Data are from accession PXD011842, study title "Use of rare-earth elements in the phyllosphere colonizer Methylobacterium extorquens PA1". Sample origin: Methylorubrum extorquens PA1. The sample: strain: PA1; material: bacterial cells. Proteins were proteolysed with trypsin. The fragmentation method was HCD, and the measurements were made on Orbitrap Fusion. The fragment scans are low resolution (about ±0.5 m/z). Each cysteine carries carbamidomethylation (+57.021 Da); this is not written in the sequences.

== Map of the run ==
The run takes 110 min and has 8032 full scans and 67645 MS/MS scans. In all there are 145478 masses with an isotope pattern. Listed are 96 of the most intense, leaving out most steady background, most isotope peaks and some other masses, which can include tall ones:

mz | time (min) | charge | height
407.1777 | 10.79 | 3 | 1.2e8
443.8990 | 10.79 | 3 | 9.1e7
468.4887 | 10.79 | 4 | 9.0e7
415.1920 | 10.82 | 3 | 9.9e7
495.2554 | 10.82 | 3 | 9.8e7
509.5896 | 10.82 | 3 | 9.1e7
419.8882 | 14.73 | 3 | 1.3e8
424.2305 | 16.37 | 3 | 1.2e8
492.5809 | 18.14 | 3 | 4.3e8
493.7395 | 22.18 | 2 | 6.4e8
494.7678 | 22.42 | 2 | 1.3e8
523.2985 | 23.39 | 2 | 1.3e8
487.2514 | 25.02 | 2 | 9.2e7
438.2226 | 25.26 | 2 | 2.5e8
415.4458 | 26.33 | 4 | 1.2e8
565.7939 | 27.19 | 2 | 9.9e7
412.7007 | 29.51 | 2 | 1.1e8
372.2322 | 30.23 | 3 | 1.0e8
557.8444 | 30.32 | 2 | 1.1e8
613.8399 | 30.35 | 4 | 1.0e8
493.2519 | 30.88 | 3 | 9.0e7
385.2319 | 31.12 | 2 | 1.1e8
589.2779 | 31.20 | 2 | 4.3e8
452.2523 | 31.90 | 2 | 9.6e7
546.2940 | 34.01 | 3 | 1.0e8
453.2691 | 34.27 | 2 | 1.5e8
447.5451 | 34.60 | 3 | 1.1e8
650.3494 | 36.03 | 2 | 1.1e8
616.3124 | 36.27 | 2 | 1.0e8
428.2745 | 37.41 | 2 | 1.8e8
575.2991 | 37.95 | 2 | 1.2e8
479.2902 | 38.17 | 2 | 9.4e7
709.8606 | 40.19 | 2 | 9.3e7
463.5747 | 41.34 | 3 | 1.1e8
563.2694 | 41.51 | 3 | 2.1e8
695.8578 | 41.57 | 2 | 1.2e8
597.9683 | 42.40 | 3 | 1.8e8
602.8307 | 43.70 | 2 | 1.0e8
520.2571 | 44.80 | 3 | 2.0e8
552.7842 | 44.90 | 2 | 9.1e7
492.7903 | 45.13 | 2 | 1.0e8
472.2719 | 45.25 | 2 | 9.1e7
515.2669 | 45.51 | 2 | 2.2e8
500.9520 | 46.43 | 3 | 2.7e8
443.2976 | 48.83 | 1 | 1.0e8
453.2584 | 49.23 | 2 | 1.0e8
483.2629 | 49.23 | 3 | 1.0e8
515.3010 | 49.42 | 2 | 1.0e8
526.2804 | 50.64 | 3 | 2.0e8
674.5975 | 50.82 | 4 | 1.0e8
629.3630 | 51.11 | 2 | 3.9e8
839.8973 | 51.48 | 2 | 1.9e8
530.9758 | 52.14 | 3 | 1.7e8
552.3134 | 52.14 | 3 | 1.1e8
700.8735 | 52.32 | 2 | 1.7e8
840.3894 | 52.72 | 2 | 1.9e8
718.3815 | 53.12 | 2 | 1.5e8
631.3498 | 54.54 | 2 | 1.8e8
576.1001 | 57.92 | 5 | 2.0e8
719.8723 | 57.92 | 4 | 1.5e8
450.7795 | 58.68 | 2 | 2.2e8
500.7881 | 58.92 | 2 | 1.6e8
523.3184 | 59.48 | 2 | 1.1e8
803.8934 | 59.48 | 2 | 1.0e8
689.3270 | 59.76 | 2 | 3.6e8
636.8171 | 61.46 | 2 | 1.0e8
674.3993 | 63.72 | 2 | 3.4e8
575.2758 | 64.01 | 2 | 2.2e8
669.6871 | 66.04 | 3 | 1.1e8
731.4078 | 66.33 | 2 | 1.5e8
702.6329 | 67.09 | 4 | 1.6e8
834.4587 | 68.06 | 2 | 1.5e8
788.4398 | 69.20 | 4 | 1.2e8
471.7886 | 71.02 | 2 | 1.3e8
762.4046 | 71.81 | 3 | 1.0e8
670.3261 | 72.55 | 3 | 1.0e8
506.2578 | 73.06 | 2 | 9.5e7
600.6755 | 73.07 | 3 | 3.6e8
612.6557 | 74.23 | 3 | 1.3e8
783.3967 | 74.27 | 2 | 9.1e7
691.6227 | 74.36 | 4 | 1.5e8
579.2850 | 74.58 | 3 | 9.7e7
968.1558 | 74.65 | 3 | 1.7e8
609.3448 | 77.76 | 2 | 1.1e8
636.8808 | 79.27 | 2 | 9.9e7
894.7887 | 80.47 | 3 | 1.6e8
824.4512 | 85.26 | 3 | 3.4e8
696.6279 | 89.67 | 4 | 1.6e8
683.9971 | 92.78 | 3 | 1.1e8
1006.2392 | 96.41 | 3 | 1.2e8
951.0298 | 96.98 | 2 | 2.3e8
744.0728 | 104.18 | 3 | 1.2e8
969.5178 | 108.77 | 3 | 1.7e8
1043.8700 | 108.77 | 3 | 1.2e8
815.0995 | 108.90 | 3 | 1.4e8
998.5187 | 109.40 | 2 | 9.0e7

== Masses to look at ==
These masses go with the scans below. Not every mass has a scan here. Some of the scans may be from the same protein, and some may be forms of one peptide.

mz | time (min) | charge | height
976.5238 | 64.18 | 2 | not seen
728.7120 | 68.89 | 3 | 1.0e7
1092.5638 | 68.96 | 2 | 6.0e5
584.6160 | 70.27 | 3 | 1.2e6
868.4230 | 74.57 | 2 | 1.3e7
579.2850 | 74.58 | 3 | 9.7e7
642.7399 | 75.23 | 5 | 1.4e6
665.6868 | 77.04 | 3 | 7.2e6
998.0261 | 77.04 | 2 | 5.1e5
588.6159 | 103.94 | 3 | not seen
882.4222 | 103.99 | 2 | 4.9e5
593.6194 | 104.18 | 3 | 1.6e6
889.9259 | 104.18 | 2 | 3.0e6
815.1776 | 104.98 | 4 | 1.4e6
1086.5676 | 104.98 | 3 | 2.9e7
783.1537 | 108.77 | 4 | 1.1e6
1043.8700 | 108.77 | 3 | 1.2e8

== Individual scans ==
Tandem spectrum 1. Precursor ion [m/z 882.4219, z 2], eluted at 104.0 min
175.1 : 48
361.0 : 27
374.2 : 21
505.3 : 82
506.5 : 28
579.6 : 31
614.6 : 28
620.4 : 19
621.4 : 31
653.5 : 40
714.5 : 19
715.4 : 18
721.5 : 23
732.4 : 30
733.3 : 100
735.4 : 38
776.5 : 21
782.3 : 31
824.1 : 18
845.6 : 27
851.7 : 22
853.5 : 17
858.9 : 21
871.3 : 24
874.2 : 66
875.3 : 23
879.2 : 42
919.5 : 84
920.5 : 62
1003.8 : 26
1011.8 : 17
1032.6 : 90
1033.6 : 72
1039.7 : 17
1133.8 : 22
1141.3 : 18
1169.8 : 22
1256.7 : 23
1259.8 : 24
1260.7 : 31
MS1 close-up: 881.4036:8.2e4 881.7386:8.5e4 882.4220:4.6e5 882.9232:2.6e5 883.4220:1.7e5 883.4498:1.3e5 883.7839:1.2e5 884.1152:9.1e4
Candidate: (+27.99)-FGQFSHLWIDMAQR, probability 65%; other, probability 35%
Fragment annotation:
y1	175.1
y3	374.2
y4	505.3
y5	620.4
y6	733.3
y7	919.5
y8	1032.6
y9	1169.8
y10	1256.7
b3	361.0
b6	732.4
b7	845.6
b10	1259.8
b6-H2O	714.5
y7 isotope	920.5
y8 isotope	1033.6

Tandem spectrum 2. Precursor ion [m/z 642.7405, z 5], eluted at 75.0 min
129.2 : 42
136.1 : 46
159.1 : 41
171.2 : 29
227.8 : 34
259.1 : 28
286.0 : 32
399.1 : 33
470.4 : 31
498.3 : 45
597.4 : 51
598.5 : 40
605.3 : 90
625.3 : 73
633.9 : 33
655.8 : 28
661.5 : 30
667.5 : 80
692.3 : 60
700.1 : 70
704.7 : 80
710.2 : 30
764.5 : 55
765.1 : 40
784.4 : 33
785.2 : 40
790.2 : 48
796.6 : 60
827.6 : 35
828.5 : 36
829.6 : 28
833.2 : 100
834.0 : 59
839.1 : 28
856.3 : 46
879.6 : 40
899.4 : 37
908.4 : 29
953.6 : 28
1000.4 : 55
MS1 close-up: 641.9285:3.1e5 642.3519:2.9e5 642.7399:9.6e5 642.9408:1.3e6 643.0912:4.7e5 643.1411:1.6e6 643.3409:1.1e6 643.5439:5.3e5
Candidate: LGLDVVVQEEEWGTGAKPEKIEEALRADK, probability 90%
Fragment annotation:
y17+++	605.3
y18++	1000.4
y19+++	710.2
y22+++	839.1
b2	171.2
b4	399.1
b5	498.3
b6	597.4
b9	953.6
immonium W	159.1

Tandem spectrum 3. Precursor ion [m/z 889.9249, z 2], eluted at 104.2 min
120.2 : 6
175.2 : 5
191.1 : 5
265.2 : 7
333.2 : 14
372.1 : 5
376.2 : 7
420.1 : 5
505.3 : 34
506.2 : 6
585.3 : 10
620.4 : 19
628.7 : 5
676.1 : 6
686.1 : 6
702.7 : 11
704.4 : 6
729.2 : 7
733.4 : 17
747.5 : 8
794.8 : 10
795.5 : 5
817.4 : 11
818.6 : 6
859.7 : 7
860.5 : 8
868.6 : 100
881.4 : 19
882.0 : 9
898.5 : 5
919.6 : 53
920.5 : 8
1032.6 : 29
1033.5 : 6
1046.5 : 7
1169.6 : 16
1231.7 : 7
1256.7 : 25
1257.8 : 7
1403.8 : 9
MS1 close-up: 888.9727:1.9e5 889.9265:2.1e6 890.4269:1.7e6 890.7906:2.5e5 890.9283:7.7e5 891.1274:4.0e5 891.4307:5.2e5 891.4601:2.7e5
Candidate: (+43.01)-FGQFSHLWIDMAQR, probability 85%; other, probability 15%
Fragment annotation:
y1	175.2
y4	505.3
y5	620.4
y6	733.4
y7	919.6
y8	1032.6
y9	1169.6
y9++	585.3
y10	1256.7
y11	1403.8
y11++	702.7
y13++	794.8
b1	191.1
b3	376.2
b6	747.5
b7	860.5
b8	1046.5
immonium F	120.2
y7 isotope	920.5
y8 isotope	1033.5
y10 isotope	1257.8

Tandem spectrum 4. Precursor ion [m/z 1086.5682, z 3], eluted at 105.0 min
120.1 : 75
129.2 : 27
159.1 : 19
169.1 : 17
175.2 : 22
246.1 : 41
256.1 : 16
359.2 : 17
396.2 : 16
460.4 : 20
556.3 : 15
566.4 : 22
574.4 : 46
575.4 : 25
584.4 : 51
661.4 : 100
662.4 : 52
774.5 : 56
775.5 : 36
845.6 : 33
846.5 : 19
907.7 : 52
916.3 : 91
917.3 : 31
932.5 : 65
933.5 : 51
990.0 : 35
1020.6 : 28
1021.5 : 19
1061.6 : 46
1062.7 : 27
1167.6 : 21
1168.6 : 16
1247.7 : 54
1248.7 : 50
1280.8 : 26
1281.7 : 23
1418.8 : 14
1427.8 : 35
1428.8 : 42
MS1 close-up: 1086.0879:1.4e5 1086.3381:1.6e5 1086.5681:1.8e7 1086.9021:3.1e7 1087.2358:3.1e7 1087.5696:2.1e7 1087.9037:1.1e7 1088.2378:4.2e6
Candidate: KVFGSTEGTIFLFPASGTGIWESALSNTLAR, probability 99%
Fragment annotation:
y1	175.2
y2	246.1
y3	359.2
y4	460.4
y5	574.4
y6	661.4
y7	774.5
y8	845.6
y9	932.5
y10	1061.6
y11	1247.7
y18++	916.3
b10	1020.6
b11	1167.6
b11++	584.4
b12	1280.8
b13	1427.8
y5-H2O	556.3
immonium F	120.1
immonium W	159.1
y6 isotope	662.4
y7 isotope	775.5
y8 isotope	846.5
b10 isotope	1021.5
y10 isotope	1062.7
b11 isotope	1168.6
y11 isotope	1248.7
b12 isotope	1281.7

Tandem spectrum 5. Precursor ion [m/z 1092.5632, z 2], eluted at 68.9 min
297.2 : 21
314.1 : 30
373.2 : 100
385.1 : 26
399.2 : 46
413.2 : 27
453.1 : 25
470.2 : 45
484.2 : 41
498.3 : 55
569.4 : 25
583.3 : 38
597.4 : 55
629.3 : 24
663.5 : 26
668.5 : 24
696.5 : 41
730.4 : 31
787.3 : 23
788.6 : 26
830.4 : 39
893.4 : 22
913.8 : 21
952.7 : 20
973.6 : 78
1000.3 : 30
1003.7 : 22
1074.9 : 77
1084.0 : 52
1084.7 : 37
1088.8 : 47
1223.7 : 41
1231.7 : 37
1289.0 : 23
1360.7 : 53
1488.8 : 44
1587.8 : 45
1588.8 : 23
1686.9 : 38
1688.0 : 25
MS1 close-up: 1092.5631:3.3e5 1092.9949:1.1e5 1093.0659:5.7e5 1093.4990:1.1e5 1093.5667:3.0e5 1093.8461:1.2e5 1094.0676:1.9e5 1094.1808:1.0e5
Relative to scan 2, the neutral mass is about 1025.55 Da lighter. Recurring here: scan 2's b4, b5 and b6.
Candidate: LGLDVVVQEEEWGTGAKPEK, probability 99%
Fragment annotation:
y3	373.2
y6	629.3
y7	730.4
y8	787.3
y9	973.6
y11	1231.7
y12	1360.7
y13	1488.8
y14	1587.8
y15	1686.9
y16++	893.4
b4	399.2
b5	498.3
b6	597.4
b7	696.5
a6	569.4
a7	668.5
parent-H2O++	1084.0
y14 isotope	1588.8
y15 isotope	1688.0

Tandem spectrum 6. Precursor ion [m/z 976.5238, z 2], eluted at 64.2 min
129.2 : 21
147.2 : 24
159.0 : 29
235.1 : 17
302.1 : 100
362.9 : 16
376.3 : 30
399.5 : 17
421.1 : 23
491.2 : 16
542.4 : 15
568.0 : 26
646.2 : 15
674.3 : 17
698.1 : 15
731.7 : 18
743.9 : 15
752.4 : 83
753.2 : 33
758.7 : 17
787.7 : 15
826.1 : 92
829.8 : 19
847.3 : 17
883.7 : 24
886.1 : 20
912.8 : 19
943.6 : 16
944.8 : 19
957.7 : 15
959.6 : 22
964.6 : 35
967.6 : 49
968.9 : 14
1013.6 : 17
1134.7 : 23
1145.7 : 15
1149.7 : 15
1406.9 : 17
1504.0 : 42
Candidate: SVDFPSLTKPLFEDTKK, probability 99%
Fragment annotation:
y1	147.2
y3	376.3
y4	491.2
y12	1406.9
y13	1504.0
y13++	752.4
y14++	826.1
y15++	883.7
b3	302.1
b13++	731.7
y1-H2O	129.2
y8-H2O	959.6
a2	159.0
parent-H2O++	967.6

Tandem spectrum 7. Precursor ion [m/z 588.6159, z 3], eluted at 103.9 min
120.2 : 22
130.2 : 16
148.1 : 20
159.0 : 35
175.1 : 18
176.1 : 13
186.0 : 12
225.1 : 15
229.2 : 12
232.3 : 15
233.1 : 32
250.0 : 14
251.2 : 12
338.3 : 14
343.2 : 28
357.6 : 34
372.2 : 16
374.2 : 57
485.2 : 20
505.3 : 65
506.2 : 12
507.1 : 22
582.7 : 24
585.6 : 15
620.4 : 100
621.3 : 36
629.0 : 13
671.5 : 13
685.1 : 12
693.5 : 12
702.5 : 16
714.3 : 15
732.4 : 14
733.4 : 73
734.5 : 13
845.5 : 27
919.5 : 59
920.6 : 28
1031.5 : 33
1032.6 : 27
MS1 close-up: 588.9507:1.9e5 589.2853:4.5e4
Relative to scan 3, the neutral mass is about 15.01 Da lighter. Shared peaks include scan 3's y1, y4, y5, y6, y7, y9++ and y11++. Shifted by that mass: that scan's b6 to 732.4, b7 to 845.5, b8 to 1031.5.
Candidate: (+27.99)-FGQFSHLWIDMAQR, probability 65%; other, probability 35%
Fragment annotation:
y1	175.1
y3	374.2
y4	505.3
y5	620.4
y6	733.4
y7	919.5
y9++	585.6
y10++	629.0
y11++	702.5
b2	233.1
b6	732.4
b7	845.5
b8	1031.5
y11-H2O++	693.5
b3-H2O	343.2
b6-H2O	714.3
a1	148.1
parent-H2O+++	582.7
immonium F	120.2
immonium W	159.0
y4 isotope	506.2
y5 isotope	621.3
y6 isotope	734.5
y7 isotope	920.6

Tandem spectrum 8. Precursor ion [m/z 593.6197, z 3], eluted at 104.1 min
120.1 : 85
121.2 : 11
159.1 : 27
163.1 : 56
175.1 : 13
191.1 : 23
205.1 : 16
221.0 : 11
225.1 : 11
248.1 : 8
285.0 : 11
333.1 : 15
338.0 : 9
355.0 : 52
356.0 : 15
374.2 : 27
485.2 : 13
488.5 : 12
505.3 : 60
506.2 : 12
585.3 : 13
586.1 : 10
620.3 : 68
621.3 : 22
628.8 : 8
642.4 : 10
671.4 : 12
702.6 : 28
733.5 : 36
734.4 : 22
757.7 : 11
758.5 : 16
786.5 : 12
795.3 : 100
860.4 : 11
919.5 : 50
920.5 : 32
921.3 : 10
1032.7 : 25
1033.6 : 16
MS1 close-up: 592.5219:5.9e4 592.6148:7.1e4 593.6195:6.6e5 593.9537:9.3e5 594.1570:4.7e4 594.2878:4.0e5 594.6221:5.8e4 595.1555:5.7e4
Same neutral mass as scan 3, in a different charge state and at about the same time. Recurring here: that scan's y4, y5, y6, y7, y8, y9++, y11++ and y13++.
Candidate: (+43.01)-FGQFSHLWIDMAQR, probability 80%; other, probability 20%
Fragment annotation:
y1	175.1
y3	374.2
y4	505.3
y5	620.3
y6	733.5
y7	919.5
y8	1032.7
y9++	585.3
y11++	702.6
y13++	795.3
b1	191.1
b2	248.1
b7	860.4
a1	163.1
y10++ or b10-H2O++	628.8
immonium F	120.1
immonium W	159.1
y4 isotope	506.2
y5 isotope	621.3
y6 isotope	734.4
y7 isotope	920.5
y8 isotope	1033.6

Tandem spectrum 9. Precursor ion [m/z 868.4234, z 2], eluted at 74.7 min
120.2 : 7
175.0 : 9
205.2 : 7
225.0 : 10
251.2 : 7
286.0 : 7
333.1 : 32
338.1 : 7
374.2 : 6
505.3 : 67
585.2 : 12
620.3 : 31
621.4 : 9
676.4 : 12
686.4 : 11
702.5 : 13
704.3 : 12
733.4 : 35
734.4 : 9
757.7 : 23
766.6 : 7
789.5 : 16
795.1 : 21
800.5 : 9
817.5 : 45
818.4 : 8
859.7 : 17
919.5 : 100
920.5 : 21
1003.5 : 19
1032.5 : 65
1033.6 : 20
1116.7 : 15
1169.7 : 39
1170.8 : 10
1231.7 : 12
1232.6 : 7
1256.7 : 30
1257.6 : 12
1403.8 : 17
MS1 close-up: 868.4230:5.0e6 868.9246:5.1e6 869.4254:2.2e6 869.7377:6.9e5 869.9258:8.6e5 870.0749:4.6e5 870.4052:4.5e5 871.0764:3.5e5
Compared with scan 3, the neutral mass is about 43.00 Da lighter. Recurring here: that scan's y7, y8, y9, y9++, y10, y11, y11++ and y13++. Shifted by that mass: scan 3's b3 to 333.1, b6 to 704.3, b7 to 817.5, b8 to 1003.5.
Candidate: FGQFSHLWIDMAQR, probability 99%
Fragment annotation:
y1	175.0
y3	374.2
y4	505.3
y5	620.3
y6	733.4
y7	919.5
y8	1032.5
y9	1169.7
y9++	585.2
y10	1256.7
y11	1403.8
y11++	702.5
y12++	766.6
y13++	795.1
b2	205.2
b3	333.1
b6	704.3
b7	817.5
b8	1003.5
b9	1116.7
b10	1231.7
b6-H2O	686.4
b7-NH3	800.5
a6	676.4
a7	789.5
parent-H2O++	859.7
y5 isotope	621.4
y6 isotope	734.4
b7 isotope	818.4
y7 isotope	920.5
y8 isotope	1033.6
y9 isotope	1170.8
b10 isotope	1232.6
y10 isotope	1257.6

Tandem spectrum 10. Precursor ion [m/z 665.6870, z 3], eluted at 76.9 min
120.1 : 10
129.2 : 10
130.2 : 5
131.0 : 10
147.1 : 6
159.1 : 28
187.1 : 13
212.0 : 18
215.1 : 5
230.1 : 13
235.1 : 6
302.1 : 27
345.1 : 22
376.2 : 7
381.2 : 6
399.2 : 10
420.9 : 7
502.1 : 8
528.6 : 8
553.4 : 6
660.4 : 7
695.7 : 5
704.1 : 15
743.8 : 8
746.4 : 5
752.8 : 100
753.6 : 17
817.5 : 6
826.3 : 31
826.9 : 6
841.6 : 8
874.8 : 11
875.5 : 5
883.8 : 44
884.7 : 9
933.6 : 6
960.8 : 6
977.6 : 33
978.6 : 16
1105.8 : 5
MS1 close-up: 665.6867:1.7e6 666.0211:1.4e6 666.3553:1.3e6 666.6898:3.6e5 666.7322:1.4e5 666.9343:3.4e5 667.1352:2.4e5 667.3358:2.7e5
Against scan 6, the neutral mass is about 43.01 Da heavier. The peaks in common include scan 6's y1, y3, y14++ and y15++. Shifted by that mass: scan 6's b3 to 345.1.
Candidate: (+43.01)-SVDFPSLTKPLFEDTKK, probability 85%; other, probability 15%
Fragment annotation:
y1	147.1
y3	376.2
y8	977.6
y9	1105.8
y9++	553.4
y11++	660.4
y12++	704.1
y13+++	502.1
y14++	826.3
y15++	883.8
b1	131.0
b2	230.1
b3	345.1
b2-H2O	212.0
y1-H2O or y2-H2O++	129.2
b13++ or y13++	752.8
immonium F	120.1
y8 isotope	978.6

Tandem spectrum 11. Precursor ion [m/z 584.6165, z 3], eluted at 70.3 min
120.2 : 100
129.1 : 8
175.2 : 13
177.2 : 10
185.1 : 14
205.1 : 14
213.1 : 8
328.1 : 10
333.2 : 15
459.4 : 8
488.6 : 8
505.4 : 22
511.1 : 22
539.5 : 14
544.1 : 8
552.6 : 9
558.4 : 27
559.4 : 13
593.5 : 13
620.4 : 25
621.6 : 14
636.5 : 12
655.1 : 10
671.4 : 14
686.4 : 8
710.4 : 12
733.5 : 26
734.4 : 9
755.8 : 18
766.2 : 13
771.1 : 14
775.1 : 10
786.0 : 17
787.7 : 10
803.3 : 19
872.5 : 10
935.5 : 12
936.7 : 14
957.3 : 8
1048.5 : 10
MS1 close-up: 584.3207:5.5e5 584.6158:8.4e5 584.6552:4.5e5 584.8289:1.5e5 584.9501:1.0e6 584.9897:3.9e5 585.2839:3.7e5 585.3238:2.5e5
Against scan 9, the neutral mass is about 16.00 Da heavier. The peaks in common include that scan's b2, b3, y1, y4, y5 and y6. Shifted by that mass, divided by the ion's charge: scan 9's y7 to 935.5, y8 to 1048.5, y9++ to 593.5, y11++ to 710.4, y13++ to 803.3.
Candidate: FGQFSHLW(+15.99)IDMAQR, probability 80%; FGQFSHLWIDM(+15.99)AQR, probability 15%
Fragment annotation under the best match:
y1	175.2
y4	505.4
y5	620.4
y6	733.5
y7	935.5
y8	1048.5
y9++	593.5
y11++	710.4
y13++	803.3
b2	205.1
b3	333.2
y7-H2O++	459.4
b6-H2O	686.4
a2	177.2
immonium F	120.2
y6 isotope	734.4

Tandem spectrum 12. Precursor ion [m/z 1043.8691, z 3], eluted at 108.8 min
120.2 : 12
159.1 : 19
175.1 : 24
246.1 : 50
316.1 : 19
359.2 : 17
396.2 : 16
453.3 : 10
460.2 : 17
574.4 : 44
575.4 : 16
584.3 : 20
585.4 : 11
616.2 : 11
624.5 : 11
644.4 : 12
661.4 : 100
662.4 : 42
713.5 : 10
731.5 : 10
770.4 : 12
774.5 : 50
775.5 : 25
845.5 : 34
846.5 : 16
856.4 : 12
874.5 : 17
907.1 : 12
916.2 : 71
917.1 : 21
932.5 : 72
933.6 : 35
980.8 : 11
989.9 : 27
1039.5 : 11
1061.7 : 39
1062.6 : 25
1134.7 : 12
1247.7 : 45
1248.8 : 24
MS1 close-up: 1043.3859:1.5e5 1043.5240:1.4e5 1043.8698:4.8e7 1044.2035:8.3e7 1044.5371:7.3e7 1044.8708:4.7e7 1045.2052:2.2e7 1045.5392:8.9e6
Compared with scan 4, this peptide measures about 128.10 Da lighter. Shared peaks include scan 4's y5, y6, y7, y8, y9, y10, y11 and y18++. Moved by the same mass: that scan's b11 to 1039.5 (b10 here).
Candidate: VFGSTEGTIFLFPASGTGIWESALSNTLAR, probability 90%
Fragment annotation:
y1	175.1
y2	246.1
y3	359.2
y4	460.2
y5	574.4
y6	661.4
y7	774.5
y8	845.5
y9	932.5
y10	1061.7
y11	1247.7
y11++	624.5
y18++	916.2
y19++	989.9
b10	1039.5
y6-NH3	644.4
y18-H2O++	907.1
b9-H2O	874.5
immonium F	120.2
immonium W	159.1
y5 isotope	575.4
y6 isotope	662.4
y7 isotope	775.5
y8 isotope	846.5
y9 isotope	933.6
y10 isotope	1062.6
y11 isotope	1248.8

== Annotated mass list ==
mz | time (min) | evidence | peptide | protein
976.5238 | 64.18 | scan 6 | SVDFPSLTKPLFEDTKK | Serine--glyoxylate aminotransferase (A0AAX3WMZ9)
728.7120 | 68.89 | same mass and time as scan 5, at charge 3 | LGLDVVVQEEEWGTGAKPEK | Serine--glyoxylate aminotransferase (A0AAX3WMZ9)
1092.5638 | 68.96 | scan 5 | LGLDVVVQEEEWGTGAKPEK | Serine--glyoxylate aminotransferase (A0AAX3WMZ9)
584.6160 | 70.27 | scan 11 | FGQFSHLW(+15.99)IDMAQR (site uncertain) | Serine--glyoxylate aminotransferase (A0AAX3WMZ9)
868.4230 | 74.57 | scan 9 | FGQFSHLWIDMAQR | Serine--glyoxylate aminotransferase (A0AAX3WMZ9)
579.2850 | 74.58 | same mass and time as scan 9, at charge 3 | FGQFSHLWIDMAQR | Serine--glyoxylate aminotransferase (A0AAX3WMZ9)
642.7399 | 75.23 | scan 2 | LGLDVVVQEEEWGTGAKPEKIEEALRADK | Serine--glyoxylate aminotransferase (A0AAX3WMZ9)
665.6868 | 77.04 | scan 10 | (+43.01)-SVDFPSLTKPLFEDTKK | Serine--glyoxylate aminotransferase (A0AAX3WMZ9)
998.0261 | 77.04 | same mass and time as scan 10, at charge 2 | (+43.01)-SVDFPSLTKPLFEDTKK | Serine--glyoxylate aminotransferase (A0AAX3WMZ9)
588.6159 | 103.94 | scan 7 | (+27.99)-FGQFSHLWIDMAQR (uncertain) | Serine--glyoxylate aminotransferase (A0AAX3WMZ9), if the peptide is right
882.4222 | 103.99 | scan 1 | (+27.99)-FGQFSHLWIDMAQR (uncertain) | Serine--glyoxylate aminotransferase (A0AAX3WMZ9), if the peptide is right
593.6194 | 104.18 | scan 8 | (+43.01)-FGQFSHLWIDMAQR (uncertain) | Serine--glyoxylate aminotransferase (A0AAX3WMZ9), if the peptide is right
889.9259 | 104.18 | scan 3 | (+43.01)-FGQFSHLWIDMAQR | Serine--glyoxylate aminotransferase (A0AAX3WMZ9)
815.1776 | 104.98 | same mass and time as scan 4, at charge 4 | KVFGSTEGTIFLFPASGTGIWESALSNTLAR | Serine--glyoxylate aminotransferase (A0AAX3WMZ9)
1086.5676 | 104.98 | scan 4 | KVFGSTEGTIFLFPASGTGIWESALSNTLAR | Serine--glyoxylate aminotransferase (A0AAX3WMZ9)
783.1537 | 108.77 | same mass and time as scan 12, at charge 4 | VFGSTEGTIFLFPASGTGIWESALSNTLAR | Serine--glyoxylate aminotransferase (A0AAX3WMZ9)
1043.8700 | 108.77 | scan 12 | VFGSTEGTIFLFPASGTGIWESALSNTLAR | Serine--glyoxylate aminotransferase (A0AAX3WMZ9)

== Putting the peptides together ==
- Scans 2, 3, 4, 5, 6, 9, 10, 11 and 12: 6 peptides of Serine--glyoxylate aminotransferase (KEC54_10185, A0AAX3WMZ9, Methylorubrum extorquens). These scans cover residues 37-83 and 92-134 of its 402 residues. Scans 1, 7 and 8 may belong here too.